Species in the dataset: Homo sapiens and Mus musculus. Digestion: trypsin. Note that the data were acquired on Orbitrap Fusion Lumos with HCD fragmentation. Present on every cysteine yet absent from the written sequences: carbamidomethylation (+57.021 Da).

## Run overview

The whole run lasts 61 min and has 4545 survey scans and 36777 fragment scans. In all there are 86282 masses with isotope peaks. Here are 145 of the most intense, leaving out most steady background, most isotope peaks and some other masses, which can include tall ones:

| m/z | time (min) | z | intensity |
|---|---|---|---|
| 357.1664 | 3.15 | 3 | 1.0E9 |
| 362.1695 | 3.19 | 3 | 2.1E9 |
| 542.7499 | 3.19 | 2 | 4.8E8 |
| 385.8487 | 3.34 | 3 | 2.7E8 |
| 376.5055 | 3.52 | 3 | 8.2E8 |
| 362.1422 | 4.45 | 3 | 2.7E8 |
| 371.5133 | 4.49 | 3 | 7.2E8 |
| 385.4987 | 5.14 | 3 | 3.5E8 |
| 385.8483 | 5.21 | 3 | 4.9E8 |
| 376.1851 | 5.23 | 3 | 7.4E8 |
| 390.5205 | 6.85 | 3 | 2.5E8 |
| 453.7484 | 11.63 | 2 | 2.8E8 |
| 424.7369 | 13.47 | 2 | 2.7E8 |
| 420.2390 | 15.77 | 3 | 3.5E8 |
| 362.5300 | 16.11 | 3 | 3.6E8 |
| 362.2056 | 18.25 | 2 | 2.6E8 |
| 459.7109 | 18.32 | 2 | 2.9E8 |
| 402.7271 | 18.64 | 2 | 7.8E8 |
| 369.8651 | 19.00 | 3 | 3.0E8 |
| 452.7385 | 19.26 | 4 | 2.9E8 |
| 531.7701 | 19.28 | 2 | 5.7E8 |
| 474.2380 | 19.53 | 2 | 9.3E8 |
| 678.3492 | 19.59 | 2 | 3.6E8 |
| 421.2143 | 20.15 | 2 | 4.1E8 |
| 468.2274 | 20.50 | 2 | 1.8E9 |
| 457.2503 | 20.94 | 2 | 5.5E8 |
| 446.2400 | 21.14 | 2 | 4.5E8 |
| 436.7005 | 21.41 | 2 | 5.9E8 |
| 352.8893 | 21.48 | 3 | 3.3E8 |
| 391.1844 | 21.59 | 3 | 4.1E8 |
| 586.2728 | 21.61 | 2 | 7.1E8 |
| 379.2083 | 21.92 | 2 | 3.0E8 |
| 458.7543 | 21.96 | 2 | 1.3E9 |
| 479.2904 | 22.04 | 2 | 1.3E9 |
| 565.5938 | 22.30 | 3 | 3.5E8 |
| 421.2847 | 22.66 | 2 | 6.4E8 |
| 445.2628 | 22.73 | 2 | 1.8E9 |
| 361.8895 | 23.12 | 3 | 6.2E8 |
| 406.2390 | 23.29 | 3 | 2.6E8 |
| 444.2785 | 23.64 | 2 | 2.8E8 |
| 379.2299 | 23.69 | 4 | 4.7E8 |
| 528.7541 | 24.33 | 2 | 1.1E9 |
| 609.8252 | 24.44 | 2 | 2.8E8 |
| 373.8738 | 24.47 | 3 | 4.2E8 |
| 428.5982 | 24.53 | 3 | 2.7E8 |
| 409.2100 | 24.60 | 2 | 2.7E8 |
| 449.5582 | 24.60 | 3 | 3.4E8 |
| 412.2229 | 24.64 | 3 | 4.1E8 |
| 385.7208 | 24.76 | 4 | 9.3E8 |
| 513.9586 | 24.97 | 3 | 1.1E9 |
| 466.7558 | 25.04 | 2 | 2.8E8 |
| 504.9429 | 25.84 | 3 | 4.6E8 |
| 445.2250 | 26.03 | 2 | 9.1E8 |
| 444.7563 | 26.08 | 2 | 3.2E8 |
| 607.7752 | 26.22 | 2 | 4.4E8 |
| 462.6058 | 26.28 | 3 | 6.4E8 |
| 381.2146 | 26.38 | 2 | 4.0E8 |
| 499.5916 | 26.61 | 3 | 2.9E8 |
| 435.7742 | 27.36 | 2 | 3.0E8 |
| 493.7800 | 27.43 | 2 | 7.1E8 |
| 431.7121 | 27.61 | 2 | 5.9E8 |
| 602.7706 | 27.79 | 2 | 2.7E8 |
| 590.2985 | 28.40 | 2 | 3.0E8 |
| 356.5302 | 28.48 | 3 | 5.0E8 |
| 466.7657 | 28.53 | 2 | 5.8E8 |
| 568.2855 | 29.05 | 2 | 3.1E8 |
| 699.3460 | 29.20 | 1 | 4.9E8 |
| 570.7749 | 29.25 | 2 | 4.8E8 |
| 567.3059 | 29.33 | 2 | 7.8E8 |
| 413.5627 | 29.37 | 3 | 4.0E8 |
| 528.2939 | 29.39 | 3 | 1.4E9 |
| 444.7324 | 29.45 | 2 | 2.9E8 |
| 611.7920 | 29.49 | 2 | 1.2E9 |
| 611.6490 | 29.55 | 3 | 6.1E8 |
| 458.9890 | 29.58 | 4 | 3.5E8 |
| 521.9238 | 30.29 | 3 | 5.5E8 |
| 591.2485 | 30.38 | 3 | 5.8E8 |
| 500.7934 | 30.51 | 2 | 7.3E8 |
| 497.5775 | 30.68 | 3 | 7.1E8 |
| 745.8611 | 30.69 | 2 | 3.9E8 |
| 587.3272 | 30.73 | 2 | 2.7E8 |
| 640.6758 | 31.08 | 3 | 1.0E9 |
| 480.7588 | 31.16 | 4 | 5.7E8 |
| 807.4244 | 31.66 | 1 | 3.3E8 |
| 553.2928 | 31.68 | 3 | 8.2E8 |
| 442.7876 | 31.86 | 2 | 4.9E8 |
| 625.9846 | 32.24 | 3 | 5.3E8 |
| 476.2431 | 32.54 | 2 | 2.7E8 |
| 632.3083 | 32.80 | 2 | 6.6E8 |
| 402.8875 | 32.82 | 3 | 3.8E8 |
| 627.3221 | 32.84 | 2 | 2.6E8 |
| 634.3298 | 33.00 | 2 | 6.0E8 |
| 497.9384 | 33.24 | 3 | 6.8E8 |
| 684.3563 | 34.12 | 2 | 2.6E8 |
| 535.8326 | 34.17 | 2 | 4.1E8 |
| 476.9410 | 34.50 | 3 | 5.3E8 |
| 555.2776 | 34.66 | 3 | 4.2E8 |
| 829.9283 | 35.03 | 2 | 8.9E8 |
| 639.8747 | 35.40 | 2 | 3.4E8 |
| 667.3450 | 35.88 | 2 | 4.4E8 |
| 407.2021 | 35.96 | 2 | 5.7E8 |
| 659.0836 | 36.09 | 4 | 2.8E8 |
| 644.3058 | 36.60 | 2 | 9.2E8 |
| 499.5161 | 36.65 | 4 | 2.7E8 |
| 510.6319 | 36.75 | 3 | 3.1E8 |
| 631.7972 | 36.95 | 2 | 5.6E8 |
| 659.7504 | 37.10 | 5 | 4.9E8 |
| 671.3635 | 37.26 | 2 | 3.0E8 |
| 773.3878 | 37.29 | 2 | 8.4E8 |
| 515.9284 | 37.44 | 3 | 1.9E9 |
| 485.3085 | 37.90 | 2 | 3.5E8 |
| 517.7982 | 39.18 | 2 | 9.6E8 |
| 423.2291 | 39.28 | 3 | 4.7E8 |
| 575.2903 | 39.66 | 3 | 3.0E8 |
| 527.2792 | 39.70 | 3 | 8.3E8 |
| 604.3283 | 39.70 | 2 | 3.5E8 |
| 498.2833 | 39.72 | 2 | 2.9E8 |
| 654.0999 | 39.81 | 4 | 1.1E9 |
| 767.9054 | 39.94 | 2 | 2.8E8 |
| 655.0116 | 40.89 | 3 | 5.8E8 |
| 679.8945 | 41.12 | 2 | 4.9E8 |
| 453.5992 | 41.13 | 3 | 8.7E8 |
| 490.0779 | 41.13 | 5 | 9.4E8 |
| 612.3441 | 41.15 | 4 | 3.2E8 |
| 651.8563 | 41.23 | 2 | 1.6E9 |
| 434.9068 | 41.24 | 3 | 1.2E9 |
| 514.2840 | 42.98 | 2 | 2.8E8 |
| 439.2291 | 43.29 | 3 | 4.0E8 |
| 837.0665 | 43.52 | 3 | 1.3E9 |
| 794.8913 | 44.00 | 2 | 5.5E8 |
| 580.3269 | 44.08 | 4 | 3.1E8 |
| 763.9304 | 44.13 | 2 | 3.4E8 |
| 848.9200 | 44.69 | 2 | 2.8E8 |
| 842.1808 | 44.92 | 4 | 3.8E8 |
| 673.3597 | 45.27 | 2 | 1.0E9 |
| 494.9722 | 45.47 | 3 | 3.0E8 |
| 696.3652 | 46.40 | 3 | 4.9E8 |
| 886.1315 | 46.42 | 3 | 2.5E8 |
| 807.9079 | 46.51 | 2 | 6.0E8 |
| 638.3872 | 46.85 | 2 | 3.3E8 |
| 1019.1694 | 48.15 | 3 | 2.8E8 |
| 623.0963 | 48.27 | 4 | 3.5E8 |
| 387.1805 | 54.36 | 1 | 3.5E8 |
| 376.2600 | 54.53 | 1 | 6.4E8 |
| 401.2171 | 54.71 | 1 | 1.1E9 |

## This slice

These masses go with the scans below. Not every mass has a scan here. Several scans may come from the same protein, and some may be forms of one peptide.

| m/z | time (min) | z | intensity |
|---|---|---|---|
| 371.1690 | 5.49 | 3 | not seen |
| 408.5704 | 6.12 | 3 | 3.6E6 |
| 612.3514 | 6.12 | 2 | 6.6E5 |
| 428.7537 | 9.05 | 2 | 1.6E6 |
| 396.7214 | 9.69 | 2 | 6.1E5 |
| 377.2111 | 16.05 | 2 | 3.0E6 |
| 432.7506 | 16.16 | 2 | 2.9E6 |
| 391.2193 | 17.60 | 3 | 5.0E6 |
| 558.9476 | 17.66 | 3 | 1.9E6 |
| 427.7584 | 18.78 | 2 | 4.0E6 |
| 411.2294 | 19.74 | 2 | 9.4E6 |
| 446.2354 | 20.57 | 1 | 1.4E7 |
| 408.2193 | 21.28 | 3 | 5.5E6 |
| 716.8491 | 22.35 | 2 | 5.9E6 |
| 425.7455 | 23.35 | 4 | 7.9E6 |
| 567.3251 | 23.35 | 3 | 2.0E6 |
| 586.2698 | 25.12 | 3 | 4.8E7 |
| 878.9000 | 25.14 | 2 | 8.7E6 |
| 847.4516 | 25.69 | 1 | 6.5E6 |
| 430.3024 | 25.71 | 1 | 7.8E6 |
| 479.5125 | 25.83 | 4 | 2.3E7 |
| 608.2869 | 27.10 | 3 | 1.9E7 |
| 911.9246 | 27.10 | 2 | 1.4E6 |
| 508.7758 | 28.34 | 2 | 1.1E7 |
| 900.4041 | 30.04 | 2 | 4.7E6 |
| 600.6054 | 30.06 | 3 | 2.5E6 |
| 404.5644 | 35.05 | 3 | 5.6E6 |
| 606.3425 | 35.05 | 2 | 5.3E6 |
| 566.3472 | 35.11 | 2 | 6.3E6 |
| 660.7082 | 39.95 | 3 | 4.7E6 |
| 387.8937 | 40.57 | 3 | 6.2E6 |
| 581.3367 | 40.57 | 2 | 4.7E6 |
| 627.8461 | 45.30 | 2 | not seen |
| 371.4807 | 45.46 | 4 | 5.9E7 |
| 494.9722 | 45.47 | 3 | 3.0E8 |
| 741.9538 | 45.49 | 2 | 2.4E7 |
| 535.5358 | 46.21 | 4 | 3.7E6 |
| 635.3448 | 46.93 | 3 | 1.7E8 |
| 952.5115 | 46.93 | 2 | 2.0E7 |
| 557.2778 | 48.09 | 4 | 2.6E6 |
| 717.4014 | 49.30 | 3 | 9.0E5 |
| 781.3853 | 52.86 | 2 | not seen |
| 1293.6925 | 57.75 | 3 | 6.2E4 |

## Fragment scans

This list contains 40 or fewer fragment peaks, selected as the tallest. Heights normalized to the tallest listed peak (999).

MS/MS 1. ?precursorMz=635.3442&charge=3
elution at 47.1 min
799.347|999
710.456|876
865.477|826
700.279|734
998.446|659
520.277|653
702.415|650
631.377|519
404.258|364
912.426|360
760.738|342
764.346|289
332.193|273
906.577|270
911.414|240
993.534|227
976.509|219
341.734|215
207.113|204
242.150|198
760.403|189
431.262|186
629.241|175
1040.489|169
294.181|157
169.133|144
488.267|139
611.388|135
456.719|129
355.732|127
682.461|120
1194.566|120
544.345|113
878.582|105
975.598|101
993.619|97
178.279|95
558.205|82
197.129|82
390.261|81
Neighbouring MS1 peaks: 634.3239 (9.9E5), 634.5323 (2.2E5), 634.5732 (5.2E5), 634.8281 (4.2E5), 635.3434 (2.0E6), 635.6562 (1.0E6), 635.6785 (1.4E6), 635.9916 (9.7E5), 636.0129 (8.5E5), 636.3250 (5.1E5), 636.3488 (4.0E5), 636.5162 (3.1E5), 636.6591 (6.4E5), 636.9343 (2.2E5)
Peaks accounted for: 294.181: y2, 355.732: b6++, 404.258: b7++, 520.277: y4, 611.388: b5, 682.461: a6, 710.456: b6, 764.346: y6, 878.582: a8, 906.577: b8, 911.414: y7, 975.598: b9-H2O, 998.446: y8, 1194.566: y10
Putative peptide: LEVRLVPVSFEDPEFK
Certainty: 99%
Protein: Isoform ATE1-2 of Arginyl-tRNA--protein transferase 1 (ATE1, O95260-2)

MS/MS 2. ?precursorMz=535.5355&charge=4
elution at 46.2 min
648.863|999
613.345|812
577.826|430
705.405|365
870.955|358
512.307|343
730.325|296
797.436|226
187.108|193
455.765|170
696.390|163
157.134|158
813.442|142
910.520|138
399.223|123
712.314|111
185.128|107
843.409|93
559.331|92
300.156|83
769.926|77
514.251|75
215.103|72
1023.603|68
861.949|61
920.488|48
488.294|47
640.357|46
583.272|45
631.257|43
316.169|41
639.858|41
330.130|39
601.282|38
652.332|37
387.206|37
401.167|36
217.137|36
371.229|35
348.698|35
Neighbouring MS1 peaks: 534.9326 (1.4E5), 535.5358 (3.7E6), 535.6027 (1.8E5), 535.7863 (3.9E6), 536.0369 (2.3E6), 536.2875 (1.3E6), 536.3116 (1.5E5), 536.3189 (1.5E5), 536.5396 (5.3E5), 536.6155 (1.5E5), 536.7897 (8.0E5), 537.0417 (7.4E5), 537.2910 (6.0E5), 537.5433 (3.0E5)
Peaks accounted for: 157.134: a2, 185.128: b2, 187.108: y2-NH3, 215.103: DV internal, 300.156: b3, 316.169: AML internal, 330.130: DVD internal, 348.698: y6++, 371.229: a4, 387.206: LAAM internal, 399.223: b4, 401.167: ADVD internal, 455.765: y8++, 488.294: y4, 512.307: y9++, 514.251: b5, 559.331: y5, 577.826: y10++, 583.272: b6-H2O, 601.282: b6, 613.345: y11++, 639.858: y12-H2O++, 640.357: y12-H2O++ 13C, 648.863: y12++, 652.332: y18+++, 696.390: y6, 705.405: y13++, 712.314: b7-H2O, 730.325: b7, 769.926: y14++, 797.436: y7, 813.442: y15++, 843.409: b8, 861.949: y16-H2O++, 870.955: y16++, 910.520: y8, 920.488: y17++, 1023.603: y9
Putative peptide: LADVDSELAAMLLTHARQGK
Certainty: 99%
Protein: Nephrocystin-4 (NPHP4, O75161)

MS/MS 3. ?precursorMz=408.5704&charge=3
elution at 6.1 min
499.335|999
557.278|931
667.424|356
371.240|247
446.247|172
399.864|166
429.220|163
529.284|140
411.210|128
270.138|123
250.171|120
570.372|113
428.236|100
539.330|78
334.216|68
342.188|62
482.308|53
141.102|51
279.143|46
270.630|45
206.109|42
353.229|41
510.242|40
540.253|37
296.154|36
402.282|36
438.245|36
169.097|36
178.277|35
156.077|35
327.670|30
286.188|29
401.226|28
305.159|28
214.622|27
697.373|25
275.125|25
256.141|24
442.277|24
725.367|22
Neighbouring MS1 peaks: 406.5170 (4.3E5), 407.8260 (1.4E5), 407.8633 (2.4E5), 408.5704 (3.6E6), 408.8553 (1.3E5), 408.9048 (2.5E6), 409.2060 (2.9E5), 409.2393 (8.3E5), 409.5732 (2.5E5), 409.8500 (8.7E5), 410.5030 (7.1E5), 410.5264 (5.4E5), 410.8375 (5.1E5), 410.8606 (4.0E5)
Peaks accounted for: 141.102: PA-CO internal, 169.097: PA internal, 206.109: b4-H2O++, 250.171: y4++, 270.138: b5-H2O++, 270.630: b5-NH3++, 279.143: b5++, 286.188: y2-NH3, 327.670: b6++, 334.216: y6++, 342.188: b3, 353.229: PVR internal, 401.226: a4, 402.282: y3, 411.210: b4-H2O, 429.220: b4, 482.308: y4-NH3, 499.335: y4, 529.284: a5, 540.253: b5-NH3, 557.278: b5, 570.372: y5, 667.424: y6, 697.373: a7, 725.367: b7
Putative peptide: RQGSQPAPVRK
Certainty: 99%
Protein: Probable ubiquitin carboxyl-terminal hydrolase MINDY-4 (MINDY4, Q4G0A6)

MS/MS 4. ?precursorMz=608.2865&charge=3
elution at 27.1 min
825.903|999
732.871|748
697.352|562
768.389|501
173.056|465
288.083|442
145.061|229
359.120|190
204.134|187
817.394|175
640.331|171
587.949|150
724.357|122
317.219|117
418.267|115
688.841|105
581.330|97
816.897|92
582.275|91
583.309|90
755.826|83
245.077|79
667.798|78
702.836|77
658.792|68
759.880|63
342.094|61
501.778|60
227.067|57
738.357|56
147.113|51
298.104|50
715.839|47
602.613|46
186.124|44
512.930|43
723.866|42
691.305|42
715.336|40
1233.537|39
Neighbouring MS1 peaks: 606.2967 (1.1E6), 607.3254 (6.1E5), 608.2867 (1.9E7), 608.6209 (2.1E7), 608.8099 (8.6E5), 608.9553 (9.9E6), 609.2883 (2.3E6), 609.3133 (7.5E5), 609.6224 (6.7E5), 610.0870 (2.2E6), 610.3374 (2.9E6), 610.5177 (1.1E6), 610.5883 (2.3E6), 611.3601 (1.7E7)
Peaks accounted for: 145.061: a1, 147.113: y1, 173.056: b1, 186.124: y2-H2O, 204.134: y2, 288.083: b2, 317.219: y3, 359.120: b3, 418.267: y4, 501.778: y9++, 581.330: y5, 583.309: y10++, 602.613: precursor-NH3+++, 640.331: y11++, 688.841: y12-NH3++, 697.352: y12++, 723.866: y13-H2O++, 724.357: y13-NH3++, 732.871: y13++, 759.880: y14-NH3++, 768.389: y14++, 816.897: y15-H2O++, 817.394: y15-NH3++, 825.903: y15++
Putative peptide: (carb)-EDAANNYARGHYTIGK
Certainty: 90%
Protein: Tubulin alpha-1B chain (TUBA1B, P68363) (or a close relative)

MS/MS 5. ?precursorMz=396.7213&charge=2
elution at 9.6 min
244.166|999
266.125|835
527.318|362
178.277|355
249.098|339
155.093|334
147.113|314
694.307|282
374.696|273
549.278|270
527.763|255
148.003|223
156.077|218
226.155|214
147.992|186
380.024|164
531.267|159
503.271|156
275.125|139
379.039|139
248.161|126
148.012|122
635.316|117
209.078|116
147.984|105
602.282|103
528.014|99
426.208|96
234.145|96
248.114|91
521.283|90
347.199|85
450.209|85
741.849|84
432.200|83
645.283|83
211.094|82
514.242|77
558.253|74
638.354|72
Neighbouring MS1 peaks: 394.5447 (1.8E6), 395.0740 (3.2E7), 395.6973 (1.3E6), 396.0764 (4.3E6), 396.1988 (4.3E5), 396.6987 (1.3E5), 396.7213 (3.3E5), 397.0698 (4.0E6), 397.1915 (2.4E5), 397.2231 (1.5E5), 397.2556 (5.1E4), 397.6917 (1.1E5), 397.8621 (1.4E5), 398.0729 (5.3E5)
Peaks accounted for: 147.113: y1, 226.155: y2-H2O, 244.166: y2, 248.114: b2-H2O, 249.098: b2-NH3, 266.125: b2, 432.200: b4-H2O, 450.209: b4, 521.283: a5, 527.318: y5, 531.267: b5-H2O, 549.278: b5, 638.354: y6-NH3
Putative peptide: HQPSVPK
Certainty: 99%
Protein: Transcriptional-regulating factor 1 (TRERF1, Q96PN7)

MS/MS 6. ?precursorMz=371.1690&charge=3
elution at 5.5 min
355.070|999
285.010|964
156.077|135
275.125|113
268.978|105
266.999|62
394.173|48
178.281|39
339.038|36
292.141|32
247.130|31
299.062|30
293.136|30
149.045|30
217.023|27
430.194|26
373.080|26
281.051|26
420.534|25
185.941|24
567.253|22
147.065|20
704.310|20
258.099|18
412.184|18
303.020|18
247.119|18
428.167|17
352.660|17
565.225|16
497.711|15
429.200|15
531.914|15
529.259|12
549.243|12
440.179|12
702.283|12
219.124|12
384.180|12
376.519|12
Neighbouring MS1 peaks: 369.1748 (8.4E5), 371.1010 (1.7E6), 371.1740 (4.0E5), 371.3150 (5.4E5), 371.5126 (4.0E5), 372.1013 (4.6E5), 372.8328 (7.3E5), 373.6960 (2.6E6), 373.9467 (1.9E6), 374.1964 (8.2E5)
Peaks accounted for: none
Putative peptide: not identified

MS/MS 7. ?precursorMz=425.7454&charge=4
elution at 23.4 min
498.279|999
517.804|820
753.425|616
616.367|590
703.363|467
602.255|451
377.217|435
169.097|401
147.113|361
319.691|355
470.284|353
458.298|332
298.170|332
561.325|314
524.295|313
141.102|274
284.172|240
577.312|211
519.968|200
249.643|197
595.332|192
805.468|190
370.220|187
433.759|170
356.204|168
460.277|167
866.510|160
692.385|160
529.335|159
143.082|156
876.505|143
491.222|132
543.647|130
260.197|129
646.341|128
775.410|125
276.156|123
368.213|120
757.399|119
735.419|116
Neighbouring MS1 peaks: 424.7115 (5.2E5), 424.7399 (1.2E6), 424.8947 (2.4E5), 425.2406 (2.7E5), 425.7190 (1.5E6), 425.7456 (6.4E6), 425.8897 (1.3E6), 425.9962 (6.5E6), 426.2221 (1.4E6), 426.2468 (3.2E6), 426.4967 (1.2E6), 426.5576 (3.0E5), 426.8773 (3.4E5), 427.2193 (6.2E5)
Peaks accounted for: 141.102: PA-CO internal, 143.082: b2, 147.113: y1, 169.097: PA internal, 249.643: b5++, 260.197: y2, 298.170: b6++, 356.204: ARQ internal, 368.213: y7-H2O++, 370.220: b4, 377.217: y7++, 433.759: y8++, 458.298: y4, 460.277: y9-H2O++, 470.284: a5, 498.279: b5, 517.804: y10++, 519.968: y15+++, 529.335: y5, 543.647: y16+++, 577.312: PAIHSA internal, 595.332: b6, 616.367: y6, 735.419: y7-H2O, 753.425: y7, 866.510: y8
Putative peptide: AAARQPAPAIHSAPTIK
Certainty: 99%
Protein: HEAT repeat-containing protein 5B (HEATR5B, Q9P2D3)

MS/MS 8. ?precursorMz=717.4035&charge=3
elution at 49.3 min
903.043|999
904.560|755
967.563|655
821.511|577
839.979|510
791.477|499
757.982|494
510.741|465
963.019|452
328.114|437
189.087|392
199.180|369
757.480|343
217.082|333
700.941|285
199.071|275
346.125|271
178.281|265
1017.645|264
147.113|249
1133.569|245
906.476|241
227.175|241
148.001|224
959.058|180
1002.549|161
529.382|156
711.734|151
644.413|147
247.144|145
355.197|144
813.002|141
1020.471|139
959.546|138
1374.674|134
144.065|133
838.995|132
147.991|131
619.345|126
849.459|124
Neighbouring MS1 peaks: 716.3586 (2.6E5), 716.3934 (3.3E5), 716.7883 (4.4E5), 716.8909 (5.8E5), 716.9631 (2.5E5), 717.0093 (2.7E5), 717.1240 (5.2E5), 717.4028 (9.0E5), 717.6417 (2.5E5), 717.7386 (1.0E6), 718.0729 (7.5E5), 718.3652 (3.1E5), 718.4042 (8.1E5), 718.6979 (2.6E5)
Peaks accounted for: 147.113: y1, 189.087: a2, 199.071: b2-H2O, 199.180: II-CO internal, 217.082: b2, 227.175: II internal, 328.114: b3-H2O, 346.125: b3, 510.741: b8++, 529.382: y4, 644.413: y5, 700.941: y11++, 711.734: precursor-NH3+++, 757.480: y12++, 757.982: y12++ 13C, 791.477: y6, 813.002: y13-NH3++, 821.511: y13++, 903.043: y14++, 904.560: y7, 959.058: y15-NH3++, 967.563: y15++, 1002.549: b16++, 1017.645: y8, 1020.471: b8
Putative peptide: DTEYQLNRIILFDRLLK
Certainty: 99%
Protein: TBC domain-containing protein kinase-like protein (TBCK, Q8TEA7)

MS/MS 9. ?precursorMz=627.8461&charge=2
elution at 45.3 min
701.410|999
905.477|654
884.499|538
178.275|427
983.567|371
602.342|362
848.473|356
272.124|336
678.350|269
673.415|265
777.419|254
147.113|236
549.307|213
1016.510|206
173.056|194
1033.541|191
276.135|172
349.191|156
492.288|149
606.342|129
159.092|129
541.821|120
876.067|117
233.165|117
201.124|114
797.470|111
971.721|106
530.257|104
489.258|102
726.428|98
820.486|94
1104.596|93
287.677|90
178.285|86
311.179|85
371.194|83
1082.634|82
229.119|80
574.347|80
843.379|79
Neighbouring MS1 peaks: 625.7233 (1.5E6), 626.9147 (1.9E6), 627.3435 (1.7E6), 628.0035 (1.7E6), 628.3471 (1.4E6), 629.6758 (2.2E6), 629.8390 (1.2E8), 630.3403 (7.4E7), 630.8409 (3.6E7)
Peaks accounted for: 147.113: y1, 173.056: b1, 272.124: b2, 371.194: b3, 492.288: y8++, 541.821: y9++, 726.428: y5, 797.470: y6, 884.499: y7, 983.567: y8, 1082.634: y9
Putative peptide: (carb)-EVVSALRYFK
Certainty: 85%
Protein: Rap guanine nucleotide exchange factor 1 (RAPGEF1, Q13905)

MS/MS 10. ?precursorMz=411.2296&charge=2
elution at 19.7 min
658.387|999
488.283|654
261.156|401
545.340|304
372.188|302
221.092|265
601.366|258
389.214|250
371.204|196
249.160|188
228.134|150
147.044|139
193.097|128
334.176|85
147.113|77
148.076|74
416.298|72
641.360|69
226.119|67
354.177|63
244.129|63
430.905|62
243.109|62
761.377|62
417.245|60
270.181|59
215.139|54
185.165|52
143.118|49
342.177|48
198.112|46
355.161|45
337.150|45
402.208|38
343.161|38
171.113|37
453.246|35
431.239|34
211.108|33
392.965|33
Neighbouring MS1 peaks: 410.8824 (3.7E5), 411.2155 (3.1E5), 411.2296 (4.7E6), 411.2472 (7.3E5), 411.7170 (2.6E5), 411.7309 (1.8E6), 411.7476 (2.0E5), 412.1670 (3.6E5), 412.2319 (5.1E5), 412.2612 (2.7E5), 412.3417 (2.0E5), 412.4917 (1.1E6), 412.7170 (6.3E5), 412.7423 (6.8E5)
Peaks accounted for: 143.118: GI-CO internal, 147.113: y1, 171.113: GI internal, 193.097: a2, 221.092: b2, 228.134: VQ internal, 243.109: QN internal, 244.129: y2-NH3, 261.156: y2, 270.181: GIV internal, 334.176: b3, 342.177: VQN internal, 371.204: y3-H2O, 372.188: y3-NH3, 389.214: y3, 488.283: y4, 601.366: y5, 641.360: y6-NH3, 658.387: y6
Putative peptide: YGIVQNK
Certainty: 99%
Protein: Probable ubiquitin carboxyl-terminal hydrolase MINDY-4 (MINDY4, Q4G0A6)

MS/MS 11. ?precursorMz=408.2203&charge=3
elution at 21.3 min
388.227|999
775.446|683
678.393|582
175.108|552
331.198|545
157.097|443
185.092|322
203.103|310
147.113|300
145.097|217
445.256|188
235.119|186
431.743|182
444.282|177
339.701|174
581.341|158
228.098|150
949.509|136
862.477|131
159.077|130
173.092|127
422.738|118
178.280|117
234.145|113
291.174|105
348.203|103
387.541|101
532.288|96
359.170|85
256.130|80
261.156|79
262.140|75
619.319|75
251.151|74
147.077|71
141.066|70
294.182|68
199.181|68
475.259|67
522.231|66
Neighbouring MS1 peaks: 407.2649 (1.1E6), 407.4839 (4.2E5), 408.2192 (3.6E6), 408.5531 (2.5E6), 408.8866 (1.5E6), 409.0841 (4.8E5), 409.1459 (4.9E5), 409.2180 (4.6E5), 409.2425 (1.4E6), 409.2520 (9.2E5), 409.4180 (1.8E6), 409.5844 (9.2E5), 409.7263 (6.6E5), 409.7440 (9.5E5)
Peaks accounted for: 141.066: AS-H2O internal, 145.097: TA-CO internal, 147.113: y1, 157.097: y3-H2O++, 159.077: AS internal, 173.092: TA internal, 175.108: a2, 185.092: b2-H2O, 203.103: b2, 234.145: y2, 235.119: PH internal, 251.151: HL internal, 256.130: b3-H2O, 291.174: y5++, 331.198: y3, 339.701: y6++, 348.203: PHL internal, 388.227: y7++, 422.738: y8-H2O++, 431.743: y8++, 444.282: y4, 445.256: PPHL internal, 475.259: y9++, 532.288: PHLPS internal, 581.341: y5, 678.393: y6, 775.446: y7, 862.477: y8, 949.509: y9
Putative peptide: TTASSPPHLPSK
Certainty: 99%
Protein: Probable ubiquitin carboxyl-terminal hydrolase MINDY-4 (MINDY4, Q4G0A6)

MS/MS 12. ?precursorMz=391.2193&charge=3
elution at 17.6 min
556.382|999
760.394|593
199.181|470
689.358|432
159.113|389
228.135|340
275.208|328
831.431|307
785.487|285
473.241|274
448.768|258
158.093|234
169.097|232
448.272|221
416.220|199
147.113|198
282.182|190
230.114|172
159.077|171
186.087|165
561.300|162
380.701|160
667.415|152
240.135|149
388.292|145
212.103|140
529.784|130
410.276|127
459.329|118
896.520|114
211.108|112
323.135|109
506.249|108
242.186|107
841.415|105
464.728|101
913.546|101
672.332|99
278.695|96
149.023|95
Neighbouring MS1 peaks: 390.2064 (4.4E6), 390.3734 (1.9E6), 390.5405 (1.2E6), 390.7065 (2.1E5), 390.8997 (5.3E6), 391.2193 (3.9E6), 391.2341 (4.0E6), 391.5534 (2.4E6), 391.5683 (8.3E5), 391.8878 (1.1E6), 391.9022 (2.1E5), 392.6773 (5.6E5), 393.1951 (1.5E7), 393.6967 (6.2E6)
Peaks accounted for: 147.113: y1, 199.181: a2, 380.701: y6++, 416.220: y7++, 464.728: y8-NH3++, 473.241: y8++, 529.784: y9++, 561.300: y4, 672.332: y5-NH3, 689.358: y5, 760.394: y6, 831.431: y7
Putative peptide: LLNAAQEREK
Certainty: 99%
Protein: DNA repair protein XRCC4 (XRCC4, Q13426)
Further peaks fit a co-eluting peptide: ASVQTQPAIKK, 3+, precursor 390.90. Ions: 159.077: b2, 275.208: y2, 388.292: y3, 459.329: y4, 556.382: y5, 785.487: y7, 913.546: y8

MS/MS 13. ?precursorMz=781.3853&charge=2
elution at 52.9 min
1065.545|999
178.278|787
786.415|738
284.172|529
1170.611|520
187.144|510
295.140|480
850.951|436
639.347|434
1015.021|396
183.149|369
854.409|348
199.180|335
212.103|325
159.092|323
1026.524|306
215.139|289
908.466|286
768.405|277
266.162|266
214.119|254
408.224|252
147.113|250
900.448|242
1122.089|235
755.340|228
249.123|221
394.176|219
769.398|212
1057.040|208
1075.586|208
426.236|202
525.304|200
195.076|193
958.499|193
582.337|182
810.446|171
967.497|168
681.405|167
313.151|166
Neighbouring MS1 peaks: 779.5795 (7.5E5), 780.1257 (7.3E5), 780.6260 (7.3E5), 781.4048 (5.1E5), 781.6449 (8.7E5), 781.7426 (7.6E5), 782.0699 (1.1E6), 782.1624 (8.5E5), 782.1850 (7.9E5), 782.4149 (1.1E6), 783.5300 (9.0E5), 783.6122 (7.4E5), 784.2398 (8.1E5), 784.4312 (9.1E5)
Peaks accounted for: none
Putative peptide: no confident match
Several fragments fit a peptide of similar m/z: NPTIVNFPITNVDLREYLSEEVQAVHK, 4+, precursor 782.16. Ions: 147.113: y1, 212.103: b2, 284.172: y2, 313.151: b3, 426.236: b4, 525.304: b5, 582.337: y5, 639.347: b6, 681.405: y6, 786.415: b7, 810.446: y7, 1026.524: y9

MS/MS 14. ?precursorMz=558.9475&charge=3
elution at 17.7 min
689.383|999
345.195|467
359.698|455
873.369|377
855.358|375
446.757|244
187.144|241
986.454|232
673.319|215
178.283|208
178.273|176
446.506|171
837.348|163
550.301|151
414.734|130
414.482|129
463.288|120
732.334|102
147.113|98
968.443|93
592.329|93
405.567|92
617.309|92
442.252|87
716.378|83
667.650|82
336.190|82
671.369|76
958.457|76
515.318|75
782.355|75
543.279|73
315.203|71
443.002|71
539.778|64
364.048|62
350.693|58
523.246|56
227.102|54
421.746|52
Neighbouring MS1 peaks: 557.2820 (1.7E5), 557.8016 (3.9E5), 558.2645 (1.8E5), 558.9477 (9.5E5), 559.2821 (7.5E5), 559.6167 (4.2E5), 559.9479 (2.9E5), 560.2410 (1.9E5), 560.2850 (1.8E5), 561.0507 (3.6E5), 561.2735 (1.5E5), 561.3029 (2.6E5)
Peaks accounted for: 147.113: y1, 227.102: PE internal, 336.190: y6-H2O++, 345.195: y6++, 463.288: y4, 543.279: PETSK internal, 592.329: y5, 671.369: y6-H2O, 689.383: y6, 716.378: y13++, 855.358: b8-H2O, 873.369: b8, 958.457: a9, 968.443: b9-H2O, 986.454: b9
Putative peptide: ENSRPDSSLPETSKK
Certainty: 90%
Protein: DNA repair protein XRCC4 (XRCC4, Q13426)

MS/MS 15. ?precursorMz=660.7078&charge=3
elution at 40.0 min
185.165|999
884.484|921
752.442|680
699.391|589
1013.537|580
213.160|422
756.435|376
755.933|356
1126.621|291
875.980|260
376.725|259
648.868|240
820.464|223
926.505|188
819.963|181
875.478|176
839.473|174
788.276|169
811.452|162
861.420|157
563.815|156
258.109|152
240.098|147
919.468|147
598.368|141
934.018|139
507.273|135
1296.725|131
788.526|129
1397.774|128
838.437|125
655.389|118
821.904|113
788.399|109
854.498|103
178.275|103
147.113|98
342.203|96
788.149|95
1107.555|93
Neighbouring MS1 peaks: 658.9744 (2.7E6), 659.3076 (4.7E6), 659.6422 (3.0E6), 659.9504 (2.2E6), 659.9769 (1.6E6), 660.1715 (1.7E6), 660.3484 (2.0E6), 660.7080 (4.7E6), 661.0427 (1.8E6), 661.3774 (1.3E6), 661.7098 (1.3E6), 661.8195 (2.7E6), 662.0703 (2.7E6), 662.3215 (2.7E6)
Peaks accounted for: 147.113: y1, 185.165: a2, 213.160: b2, 240.098: EQ-H2O internal, 258.109: EQ internal, 342.203: b3, 376.725: y7++, 507.273: y10++, 563.815: y11++, 598.368: y5, 648.868: y13++, 655.389: y6, 699.391: y14++, 752.442: y7, 755.933: y15++, 756.435: y15++ 13C, 811.452: y16-NH3++, 819.963: y16++, 820.464: y16++ 13C, 839.473: y8, 854.498: b8, 875.478: y17-H2O++, 875.980: y17-H2O++ 13C, 884.484: y17++, 926.505: y9, 934.018: y18++, 1013.537: y10, 1126.621: y11, 1296.725: y13, 1397.774: y14
Putative peptide: LVEQLTGLISSSPGPPTRK
Certainty: 99%
Protein: HEAT repeat-containing protein 5B (HEATR5B, Q9P2D3)

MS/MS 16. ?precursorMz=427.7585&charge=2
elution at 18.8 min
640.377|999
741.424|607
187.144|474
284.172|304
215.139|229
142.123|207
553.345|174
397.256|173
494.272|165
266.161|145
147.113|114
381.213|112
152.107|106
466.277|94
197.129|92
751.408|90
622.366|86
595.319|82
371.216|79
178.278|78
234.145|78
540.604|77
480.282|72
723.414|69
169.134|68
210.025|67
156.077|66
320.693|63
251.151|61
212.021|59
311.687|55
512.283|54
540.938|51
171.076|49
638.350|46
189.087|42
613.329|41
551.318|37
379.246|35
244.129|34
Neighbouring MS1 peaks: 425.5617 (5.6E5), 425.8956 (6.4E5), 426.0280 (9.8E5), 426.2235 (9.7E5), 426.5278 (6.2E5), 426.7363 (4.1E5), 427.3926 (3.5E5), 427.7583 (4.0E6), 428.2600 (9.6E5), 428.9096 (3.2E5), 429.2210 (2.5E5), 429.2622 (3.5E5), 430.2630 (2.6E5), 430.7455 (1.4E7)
Peaks accounted for: 147.113: y1, 171.076: TS-H2O internal, 187.144: a2, 189.087: TS internal, 197.129: b2-H2O, 215.139: b2, 244.129: SGV internal, 251.151: LH internal, 266.161: y2-H2O, 284.172: y2, 311.687: y6-H2O++, 320.693: y6++, 371.216: y7++, 379.246: y3-H2O, 397.256: y3, 553.345: y5, 622.366: y6-H2O, 640.377: y6, 723.414: y7-H2O, 741.424: y7
Putative peptide: LTSGVLHK
Certainty: 99%
Protein: Transcriptional-regulating factor 1 (TRERF1, Q96PN7)
Further peaks fit a co-eluting peptide: ESSAVFSK, 2+, precursor 427.72. Ions: 234.145: y2, 381.213: y3, 480.282: y4, 551.318: y5, 638.350: y6

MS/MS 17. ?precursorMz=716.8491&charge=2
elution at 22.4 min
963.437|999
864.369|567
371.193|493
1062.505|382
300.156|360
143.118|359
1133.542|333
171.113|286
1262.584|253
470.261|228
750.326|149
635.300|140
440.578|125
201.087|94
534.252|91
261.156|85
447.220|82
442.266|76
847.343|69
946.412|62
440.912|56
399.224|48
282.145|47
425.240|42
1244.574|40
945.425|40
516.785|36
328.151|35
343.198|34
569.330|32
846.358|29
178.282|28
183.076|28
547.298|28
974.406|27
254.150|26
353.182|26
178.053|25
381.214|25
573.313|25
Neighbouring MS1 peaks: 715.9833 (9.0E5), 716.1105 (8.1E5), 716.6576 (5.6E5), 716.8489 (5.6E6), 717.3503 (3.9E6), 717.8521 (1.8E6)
Peaks accounted for: 143.118: a2, 171.113: b2, 183.076: EA-H2O internal, 201.087: EA internal, 261.156: y2, 282.145: b3-H2O, 300.156: b3, 343.198: a4, 353.182: b4-H2O, 371.193: b4, 399.224: VEAV internal, 442.266: a5, 447.220: y4, 470.261: b5, 534.252: y5, 569.330: b6, 635.300: y6, 750.326: y7, 846.358: y8-H2O, 847.343: y8-NH3, 864.369: y8, 945.425: y9-H2O, 946.412: y9-NH3, 963.437: y9, 1062.505: y10, 1133.542: y11, 1244.574: y12-H2O, 1262.584: y12
Putative peptide: AVEAVVNDTSGENK
Certainty: 99%
Protein: HEAT repeat-containing protein 5B (HEATR5B, Q9P2D3)

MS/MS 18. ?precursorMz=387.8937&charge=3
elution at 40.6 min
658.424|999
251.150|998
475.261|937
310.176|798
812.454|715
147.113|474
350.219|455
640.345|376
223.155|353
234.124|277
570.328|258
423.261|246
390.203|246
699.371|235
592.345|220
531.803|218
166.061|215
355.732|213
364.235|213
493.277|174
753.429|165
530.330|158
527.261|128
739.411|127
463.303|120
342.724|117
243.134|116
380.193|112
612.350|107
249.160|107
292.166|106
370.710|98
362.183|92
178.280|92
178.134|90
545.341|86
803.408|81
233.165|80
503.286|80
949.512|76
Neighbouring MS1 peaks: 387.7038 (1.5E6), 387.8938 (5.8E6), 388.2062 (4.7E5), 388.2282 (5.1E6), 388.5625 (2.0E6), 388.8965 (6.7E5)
Peaks accounted for: 147.113: y1, 223.155: LH-CO internal, 243.134: LE internal, 251.150: LH internal, 292.166: y2-H2O, 310.176: y2, 350.219: b3, 362.183: HLE-H2O internal, 364.235: LHL internal, 380.193: HLE internal, 390.203: LEF internal, 423.261: y3, 463.303: b4, 475.261: y7++, 493.277: LHLE internal, 503.286: LEFL internal, 527.261: HLEF internal, 531.803: y8++, 570.328: y4, 592.345: b5, 699.371: y5, 739.411: b6, 812.454: y6, 949.512: y7
Putative peptide: VLHLEFLYK
Certainty: 99%
Protein: Probable ubiquitin carboxyl-terminal hydrolase MINDY-4 (MINDY4, Q4G0A6)

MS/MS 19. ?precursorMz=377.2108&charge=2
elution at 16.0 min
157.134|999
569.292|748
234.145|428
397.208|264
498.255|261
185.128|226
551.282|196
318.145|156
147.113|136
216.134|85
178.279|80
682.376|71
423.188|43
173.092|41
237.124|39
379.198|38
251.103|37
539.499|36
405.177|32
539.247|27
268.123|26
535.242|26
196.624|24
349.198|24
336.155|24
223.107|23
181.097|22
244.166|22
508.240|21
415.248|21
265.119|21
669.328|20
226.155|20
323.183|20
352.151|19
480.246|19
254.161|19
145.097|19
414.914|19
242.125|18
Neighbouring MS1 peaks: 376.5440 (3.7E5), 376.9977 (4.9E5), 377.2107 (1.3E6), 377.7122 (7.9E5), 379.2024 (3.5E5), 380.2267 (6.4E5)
Peaks accounted for: 145.097: AT-CO internal, 147.113: y1, 157.134: a2, 173.092: AT internal, 185.128: b2, 216.134: y2-H2O, 223.107: YS-CO internal, 234.145: y2, 237.124: TY-CO internal, 251.103: YS internal, 265.119: TY internal, 318.145: ATY-H2O internal, 336.155: ATY internal, 352.151: TYS internal, 379.198: y3-H2O, 397.208: y3, 423.188: ATYS internal, 480.246: y4-H2O, 498.255: y4, 551.282: y5-H2O, 569.292: y5, 682.376: y6
Putative peptide: ALATYSK
Certainty: 99%
Protein: Transcriptional-regulating factor 1 (TRERF1, Q96PN7)

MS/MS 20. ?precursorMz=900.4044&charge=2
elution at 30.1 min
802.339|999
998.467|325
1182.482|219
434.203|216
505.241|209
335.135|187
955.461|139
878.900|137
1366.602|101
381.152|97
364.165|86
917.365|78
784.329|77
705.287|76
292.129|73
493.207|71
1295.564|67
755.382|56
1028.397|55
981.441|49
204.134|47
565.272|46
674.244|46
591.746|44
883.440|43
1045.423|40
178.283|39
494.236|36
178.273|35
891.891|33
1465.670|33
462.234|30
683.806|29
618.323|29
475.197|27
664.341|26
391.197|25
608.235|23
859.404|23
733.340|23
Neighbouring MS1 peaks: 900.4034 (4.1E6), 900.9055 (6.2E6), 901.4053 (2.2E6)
Peaks accounted for: 204.134: y2, 335.135: b2, 364.165: y3, 381.152: HQD internal, 434.203: b3, 475.197: y4-H2O, 493.207: y4, 494.236: IHQD internal, 505.241: b4, 591.746: y10++, 608.235: y5, 618.323: b5, 683.806: y12++, 705.287: y6, 733.340: y13++, 755.382: b6, 784.329: y7-H2O, 802.339: y7, 883.440: b7, 891.891: precursor-NH3++, 917.365: y8, 981.441: b8-NH3, 998.467: b8, 1028.397: y9-NH3, 1045.423: y9, 1182.482: y10, 1295.564: y11, 1366.602: y12, 1465.670: y13
Putative peptide: (carb)-YQVAIHQDPPDECGK
Certainty: 85%
Protein: Isoform ATE1-2 of Arginyl-tRNA--protein transferase 1 (ATE1, O95260-2)

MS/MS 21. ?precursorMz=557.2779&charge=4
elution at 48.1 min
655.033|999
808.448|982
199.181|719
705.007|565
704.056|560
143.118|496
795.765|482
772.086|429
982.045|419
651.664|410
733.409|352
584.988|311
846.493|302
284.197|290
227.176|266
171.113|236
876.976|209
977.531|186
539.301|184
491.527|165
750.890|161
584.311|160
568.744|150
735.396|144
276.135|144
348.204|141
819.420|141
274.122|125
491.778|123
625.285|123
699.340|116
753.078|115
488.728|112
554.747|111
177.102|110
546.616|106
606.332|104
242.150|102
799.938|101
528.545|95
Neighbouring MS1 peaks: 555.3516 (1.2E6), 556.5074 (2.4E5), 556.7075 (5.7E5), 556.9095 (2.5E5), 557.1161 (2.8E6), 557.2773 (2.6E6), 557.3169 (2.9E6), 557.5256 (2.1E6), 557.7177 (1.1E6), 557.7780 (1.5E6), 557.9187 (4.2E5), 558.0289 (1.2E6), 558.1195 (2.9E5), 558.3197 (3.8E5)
Peaks accounted for: 274.122: b2, 284.197: LAV internal, 546.616: y15+++, 584.311: y16+++, 625.285: b11++, 651.664: y18+++, 705.007: y19+++, 733.409: y7, 750.890: y14++, 819.420: y15++, 846.493: y8, 977.531: y9
Putative peptide: LCSDIHDTLGHMLSSLAVEK
Certainty: 90%
Protein: HEAT repeat-containing protein 5B (HEATR5B, Q9P2D3)

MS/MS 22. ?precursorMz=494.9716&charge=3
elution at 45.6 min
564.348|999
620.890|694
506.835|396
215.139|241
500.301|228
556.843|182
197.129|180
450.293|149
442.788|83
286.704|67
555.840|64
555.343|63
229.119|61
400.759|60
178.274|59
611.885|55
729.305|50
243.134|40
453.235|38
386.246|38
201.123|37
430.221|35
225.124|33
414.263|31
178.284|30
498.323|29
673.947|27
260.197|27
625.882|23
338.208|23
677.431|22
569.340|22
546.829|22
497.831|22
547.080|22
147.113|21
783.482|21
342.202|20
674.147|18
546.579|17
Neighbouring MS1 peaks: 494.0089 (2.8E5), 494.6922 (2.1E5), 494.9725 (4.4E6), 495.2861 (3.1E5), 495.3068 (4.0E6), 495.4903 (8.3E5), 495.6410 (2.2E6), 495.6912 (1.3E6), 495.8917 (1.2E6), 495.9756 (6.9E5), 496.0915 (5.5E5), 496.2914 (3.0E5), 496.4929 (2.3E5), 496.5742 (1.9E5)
Peaks accounted for: 147.113: y1, 201.123: ID-CO internal, 215.139: a2, 225.124: b2-H2O, 229.119: ID internal, 243.134: b2, 286.704: y4++, 338.208: b3-H2O, 342.202: IID internal, 400.759: y6++, 414.263: y10+++, 450.293: y7++, 453.235: b4-H2O, 497.831: y8-H2O++, 498.323: y8-NH3++, 506.835: y8++, 555.343: y9-H2O++, 555.840: y9-NH3++, 564.348: y9++, 611.885: y10-H2O++, 620.890: y10++, 677.431: y11++, 783.482: y6-NH3
Putative peptide: EIIDLVLDRIRK
Certainty: 99%
Protein: Tubulin alpha-1B chain (TUBA1B, P68363) (or a close relative)

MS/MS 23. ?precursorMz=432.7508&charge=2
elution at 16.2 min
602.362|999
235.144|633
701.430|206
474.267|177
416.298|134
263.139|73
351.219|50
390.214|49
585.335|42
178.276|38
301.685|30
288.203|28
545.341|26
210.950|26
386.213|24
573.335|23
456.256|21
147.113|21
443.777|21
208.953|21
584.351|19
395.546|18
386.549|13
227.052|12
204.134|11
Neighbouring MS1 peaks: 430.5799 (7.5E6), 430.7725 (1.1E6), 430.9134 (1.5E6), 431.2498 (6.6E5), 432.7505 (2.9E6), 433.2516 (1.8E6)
Peaks accounted for: 147.113: y1, 235.144: a2, 263.139: b2, 301.685: y5++, 351.219: y6++, 416.298: y3, 456.256: GELR internal, 545.341: y4, 584.351: y5-H2O, 585.335: y5-NH3, 602.362: y5, 701.430: y6
Putative peptide: YVGELRK
Certainty: 99%
Protein: DNA repair protein XRCC4 (XRCC4, Q13426)

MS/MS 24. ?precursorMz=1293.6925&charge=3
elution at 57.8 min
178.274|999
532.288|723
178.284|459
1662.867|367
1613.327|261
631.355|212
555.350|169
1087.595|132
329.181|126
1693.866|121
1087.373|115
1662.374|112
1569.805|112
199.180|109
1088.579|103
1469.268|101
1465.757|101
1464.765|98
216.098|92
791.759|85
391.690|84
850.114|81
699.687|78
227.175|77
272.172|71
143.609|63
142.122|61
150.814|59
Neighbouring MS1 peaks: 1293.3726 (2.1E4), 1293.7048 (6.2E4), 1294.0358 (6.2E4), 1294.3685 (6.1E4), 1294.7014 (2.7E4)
Peaks accounted for: 199.180: a2, 216.098: SQ internal, 227.175: b2, 272.172: y2, 329.181: ISQ internal, 532.288: y4, 555.350: b5, 631.355: y5, 1087.595: y9, 1464.765: y12, 1465.757: y12 13C, 1569.805: y28++, 1613.327: y29++, 1662.867: y30++
Putative peptide: LISQIVSSITASLRFDGALN(deam)VDLTEFQTNLVPYPR
Certainty: 40%
Runners-up: LISQIVSSITASLRFDGALNVDLTEFQTN(deam)LVPYPR (35%); LISQIVSSITASLRFDGALNVDLTEFQ(deam)TNLVPYPR (10%)
The doubt is over which residue is modified.
Protein: Tubulin alpha-1B chain (TUBA1B, P68363) (or a close relative), if the peptide is right

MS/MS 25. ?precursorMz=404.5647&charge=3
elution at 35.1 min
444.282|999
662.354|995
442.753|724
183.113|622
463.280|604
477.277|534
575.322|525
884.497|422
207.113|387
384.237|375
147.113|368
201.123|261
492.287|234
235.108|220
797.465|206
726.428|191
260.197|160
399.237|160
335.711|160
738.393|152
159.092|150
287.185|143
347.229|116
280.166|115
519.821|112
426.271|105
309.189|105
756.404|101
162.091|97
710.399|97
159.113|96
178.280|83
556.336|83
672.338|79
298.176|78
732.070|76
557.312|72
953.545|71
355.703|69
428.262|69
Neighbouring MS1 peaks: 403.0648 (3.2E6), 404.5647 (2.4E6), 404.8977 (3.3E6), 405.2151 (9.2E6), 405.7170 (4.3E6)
Against scan 9, the neutral mass is about 43.01 Da lighter. Recurring here: that scan's y1, y5, y6, y7 and y8++.
Peaks accounted for: 147.113: y1, 201.123: a2, 399.237: y6++, 428.262: SALR internal, 442.753: y7++, 492.287: y8++, 726.428: y5, 797.465: y6, 884.497: y7
Putative peptide: EVVSALRYFK
Certainty: 99%
Protein: Rap guanine nucleotide exchange factor 1 (RAPGEF1, Q13905)
Further peaks fit a co-eluting peptide: FSMPSLK, 2+, precursor 405.22. Ions: 235.108: b2, 260.197: y2, 347.229: y3, 444.282: y4, 575.322: y5, 662.354: y6

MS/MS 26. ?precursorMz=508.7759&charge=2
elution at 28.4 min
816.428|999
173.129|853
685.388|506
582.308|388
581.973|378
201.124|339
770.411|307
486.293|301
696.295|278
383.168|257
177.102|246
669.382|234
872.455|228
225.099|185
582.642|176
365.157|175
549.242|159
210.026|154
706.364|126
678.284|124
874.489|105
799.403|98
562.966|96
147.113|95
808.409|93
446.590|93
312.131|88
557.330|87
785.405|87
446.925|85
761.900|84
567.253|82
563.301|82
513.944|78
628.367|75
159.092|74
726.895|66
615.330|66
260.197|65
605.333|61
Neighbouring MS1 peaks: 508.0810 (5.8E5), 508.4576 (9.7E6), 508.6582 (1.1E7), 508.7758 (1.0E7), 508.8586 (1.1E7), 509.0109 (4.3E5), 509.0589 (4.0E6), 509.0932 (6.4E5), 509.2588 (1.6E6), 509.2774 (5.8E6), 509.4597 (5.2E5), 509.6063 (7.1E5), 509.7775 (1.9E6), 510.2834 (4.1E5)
Peaks accounted for: 147.113: y1, 173.129: a2, 201.124: b2, 260.197: y2, 486.293: y4, 557.330: y5, 628.367: y6, 685.388: y7, 799.403: y8-NH3, 816.428: y8
Putative peptide: TVMGAAPELK
Certainty: 99%
Protein: HEAT repeat-containing protein 5B (HEATR5B, Q9P2D3)
Further peaks fit a co-eluting peptide: SHSAPSEVGFSDARHVTVRNAWK, 5+, precursor 508.46. Ions: 225.099: b2, 312.131: b3, 383.168: b4, 567.253: b6, 696.295: b7, 874.489: y7

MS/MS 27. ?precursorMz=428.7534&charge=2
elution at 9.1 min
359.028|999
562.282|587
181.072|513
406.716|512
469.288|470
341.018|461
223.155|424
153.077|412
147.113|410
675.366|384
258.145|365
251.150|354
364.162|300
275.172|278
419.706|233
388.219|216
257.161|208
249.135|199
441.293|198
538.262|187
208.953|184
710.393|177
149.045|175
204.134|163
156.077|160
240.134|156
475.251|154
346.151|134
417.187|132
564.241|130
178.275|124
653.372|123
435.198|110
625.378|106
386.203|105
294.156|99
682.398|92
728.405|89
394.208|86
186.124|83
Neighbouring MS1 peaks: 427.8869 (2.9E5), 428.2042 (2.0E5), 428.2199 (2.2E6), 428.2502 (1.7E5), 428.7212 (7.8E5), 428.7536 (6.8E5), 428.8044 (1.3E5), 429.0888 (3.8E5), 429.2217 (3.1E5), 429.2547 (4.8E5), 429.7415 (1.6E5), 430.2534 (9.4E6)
Peaks accounted for: 147.113: y1, 186.124: y2-H2O, 204.134: y2, 388.219: y4, 441.293: a5, 469.288: b5, 625.378: a7, 653.372: b7, 682.398: a8, 710.393: b8
Putative peptide: ARGAIPSGK
Certainty: 99%
Protein: Transcriptional-regulating factor 1 (TRERF1, Q96PN7)

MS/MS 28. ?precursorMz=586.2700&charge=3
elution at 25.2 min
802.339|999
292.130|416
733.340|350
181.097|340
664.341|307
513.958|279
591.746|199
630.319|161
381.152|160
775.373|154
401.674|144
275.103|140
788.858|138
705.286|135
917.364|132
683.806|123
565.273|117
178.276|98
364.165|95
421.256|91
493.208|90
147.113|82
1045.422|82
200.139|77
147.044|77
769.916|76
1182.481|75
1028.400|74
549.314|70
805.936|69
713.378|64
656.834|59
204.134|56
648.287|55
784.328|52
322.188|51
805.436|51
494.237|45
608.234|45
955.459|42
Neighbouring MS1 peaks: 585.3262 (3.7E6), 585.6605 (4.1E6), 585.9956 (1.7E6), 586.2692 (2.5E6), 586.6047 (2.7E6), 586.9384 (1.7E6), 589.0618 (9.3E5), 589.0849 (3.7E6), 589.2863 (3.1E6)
Relative to scan 20, the neutral mass is about 43.01 Da lighter. Shared peaks include scan 20's y6, y7, y8, y9, y10, y10++, y12++ and y13++. Moved by the same mass: scan 20's b2 to 292.130, b8 to 955.459.
Peaks accounted for: 147.113: y1, 204.134: y2, 275.103: b2-NH3, 292.130: b2, 322.188: AIH internal, 364.165: y3, 381.152: HQD internal, 401.674: y7++, 421.256: VAIH internal, 493.208: y4, 494.237: IHQD internal, 591.746: y10++, 608.234: y5, 648.287: y11++, 683.806: y12++, 705.286: y6, 733.340: y13++, 784.328: y7-H2O, 788.858: y14-NH3++, 802.339: y7, 917.364: y8, 955.459: b8, 1028.400: y9-NH3, 1045.422: y9, 1182.481: y10
Putative peptide: YQVAIHQDPPDECGK
Certainty: 99%
Protein: Isoform ATE1-2 of Arginyl-tRNA--protein transferase 1 (ATE1, O95260-2)

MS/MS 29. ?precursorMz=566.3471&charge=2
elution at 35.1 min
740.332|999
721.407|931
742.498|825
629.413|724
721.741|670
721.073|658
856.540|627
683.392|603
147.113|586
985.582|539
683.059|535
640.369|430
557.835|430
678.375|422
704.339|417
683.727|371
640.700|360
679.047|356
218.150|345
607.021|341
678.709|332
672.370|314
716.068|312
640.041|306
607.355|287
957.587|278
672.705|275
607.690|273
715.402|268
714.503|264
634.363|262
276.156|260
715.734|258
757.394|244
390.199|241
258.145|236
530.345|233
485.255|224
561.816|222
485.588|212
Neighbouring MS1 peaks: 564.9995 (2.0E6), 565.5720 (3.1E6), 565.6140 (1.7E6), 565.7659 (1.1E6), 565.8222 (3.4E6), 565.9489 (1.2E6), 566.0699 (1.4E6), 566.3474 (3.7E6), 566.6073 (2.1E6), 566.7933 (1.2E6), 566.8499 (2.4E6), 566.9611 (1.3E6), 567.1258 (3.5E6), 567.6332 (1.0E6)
Peaks accounted for: 147.113: y1, 258.145: y2-H2O, 276.156: y2, 390.199: y3, 530.345: b4, 557.835: precursor-NH3++, 629.413: b5, 714.503: a6, 742.498: b6, 856.540: b7, 957.587: a8, 985.582: b8
Putative peptide: RFILVLNEK
Certainty: 99%
Protein: DNA repair protein XRCC4 (XRCC4, Q13426)

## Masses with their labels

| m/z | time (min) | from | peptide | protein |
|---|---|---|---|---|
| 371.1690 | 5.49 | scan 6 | not assigned | - |
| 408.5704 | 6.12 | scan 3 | RQGSQPAPVRK | MINDY4 |
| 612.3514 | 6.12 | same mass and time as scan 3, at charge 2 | RQGSQPAPVRK | MINDY4 |
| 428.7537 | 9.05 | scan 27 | ARGAIPSGK | TRERF1 |
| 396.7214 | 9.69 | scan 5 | HQPSVPK | TRERF1 |
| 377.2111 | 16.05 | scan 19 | ALATYSK | TRERF1 |
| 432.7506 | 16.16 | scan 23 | YVGELRK | XRCC4 |
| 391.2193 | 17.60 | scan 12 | LLNAAQEREK | XRCC4 |
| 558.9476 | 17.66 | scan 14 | ENSRPDSSLPETSKK | XRCC4 |
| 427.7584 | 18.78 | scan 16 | LTSGVLHK | TRERF1 |
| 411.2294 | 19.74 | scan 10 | YGIVQNK | MINDY4 |
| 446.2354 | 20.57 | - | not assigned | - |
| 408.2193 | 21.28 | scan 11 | TTASSPPHLPSK | MINDY4 |
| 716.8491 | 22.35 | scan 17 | AVEAVVNDTSGENK | HEATR5B |
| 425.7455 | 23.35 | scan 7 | AAARQPAPAIHSAPTIK | HEATR5B |
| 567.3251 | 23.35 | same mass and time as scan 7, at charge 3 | AAARQPAPAIHSAPTIK | HEATR5B |
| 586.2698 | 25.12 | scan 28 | YQVAIHQDPPDECGK | ATE1 |
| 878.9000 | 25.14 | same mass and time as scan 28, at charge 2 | YQVAIHQDPPDECGK | ATE1 |
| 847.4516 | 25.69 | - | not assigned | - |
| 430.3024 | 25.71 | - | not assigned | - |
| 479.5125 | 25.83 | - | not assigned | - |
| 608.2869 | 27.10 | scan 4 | (carb)-EDAANNYARGHYTIGK | TUBA1B (or a close relative) |
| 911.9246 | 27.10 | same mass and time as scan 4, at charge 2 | (carb)-EDAANNYARGHYTIGK | TUBA1B (or a close relative) |
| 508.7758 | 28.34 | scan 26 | TVMGAAPELK | HEATR5B |
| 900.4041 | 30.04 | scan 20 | (carb)-YQVAIHQDPPDECGK | ATE1 |
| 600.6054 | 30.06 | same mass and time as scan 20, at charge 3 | (carb)-YQVAIHQDPPDECGK | ATE1 |
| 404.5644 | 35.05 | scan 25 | EVVSALRYFK | RAPGEF1 |
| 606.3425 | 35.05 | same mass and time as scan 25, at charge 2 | EVVSALRYFK | RAPGEF1 |
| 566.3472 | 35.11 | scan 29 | RFILVLNEK | XRCC4 |
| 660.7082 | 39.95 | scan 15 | LVEQLTGLISSSPGPPTRK | HEATR5B |
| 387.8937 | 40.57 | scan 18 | VLHLEFLYK | MINDY4 |
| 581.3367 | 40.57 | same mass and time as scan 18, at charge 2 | VLHLEFLYK | MINDY4 |
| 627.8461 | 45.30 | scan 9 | (carb)-EVVSALRYFK | RAPGEF1 |
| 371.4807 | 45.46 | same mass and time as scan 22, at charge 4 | EIIDLVLDRIRK | TUBA1B (or a close relative) |
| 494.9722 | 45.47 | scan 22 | EIIDLVLDRIRK | TUBA1B (or a close relative) |
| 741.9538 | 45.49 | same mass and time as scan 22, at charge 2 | EIIDLVLDRIRK | TUBA1B (or a close relative) |
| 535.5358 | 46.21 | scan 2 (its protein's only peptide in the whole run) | LADVDSELAAMLLTHARQGK | NPHP4 (rests on one peptide) |
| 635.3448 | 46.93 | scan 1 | LEVRLVPVSFEDPEFK | ATE1 |
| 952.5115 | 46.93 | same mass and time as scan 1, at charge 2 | LEVRLVPVSFEDPEFK | ATE1 |
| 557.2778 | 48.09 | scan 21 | LCSDIHDTLGHMLSSLAVEK | HEATR5B |
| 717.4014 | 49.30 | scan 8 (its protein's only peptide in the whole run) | DTEYQLNRIILFDRLLK | TBCK (rests on one peptide) |
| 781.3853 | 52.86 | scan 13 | not assigned | - |
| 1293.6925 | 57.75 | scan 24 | LISQIVSSITASLRFDGALN(deam)VDLTEFQTNLVPYPR (only a guess) | TUBA1B (or a close relative), if the peptide is right |

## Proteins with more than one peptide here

- Scans 1, 20 and 28: 2 peptides of Isoform ATE1-2 of Arginyl-tRNA--protein transferase 1 (ATE1, O95260-2). These scans cover residues 270-285 and 298-312 of its 518 residues.
- Scans 3, 10, 11 and 18: 4 peptides of Probable ubiquitin carboxyl-terminal hydrolase MINDY-4 (MINDY4, Q4G0A6). These scans cover residues 50-58, 285-296, 349-359 and 446-452 of its 757 residues.
- Scans 4 and 22: 2 peptides of Tubulin alpha-1B chain (TUBA1B, P68363). These scans cover residues 97-124 of its 451 residues. Each could also come from a close relative. Scan 24 may belong here too.
- Scans 5, 16, 19 and 27: 4 peptides of Transcriptional-regulating factor 1 (TRERF1, Q96PN7). These scans cover residues 135-142, 634-640, 901-907 and 1046-1054 of its 1200 residues.
- Scans 7, 15, 17, 21 and 26: 5 peptides of HEAT repeat-containing protein 5B (HEATR5B, Q9P2D3). These scans cover residues 52-70, 391-404, 1165-1184, 2023-2032 and 2049-2065 of its 2071 residues.
- Scans 12, 14, 23 and 29: 4 peptides of DNA repair protein XRCC4 (XRCC4, Q13426). These scans cover residues 66-72, 179-187, 198-207 and 297-311 of its 336 residues.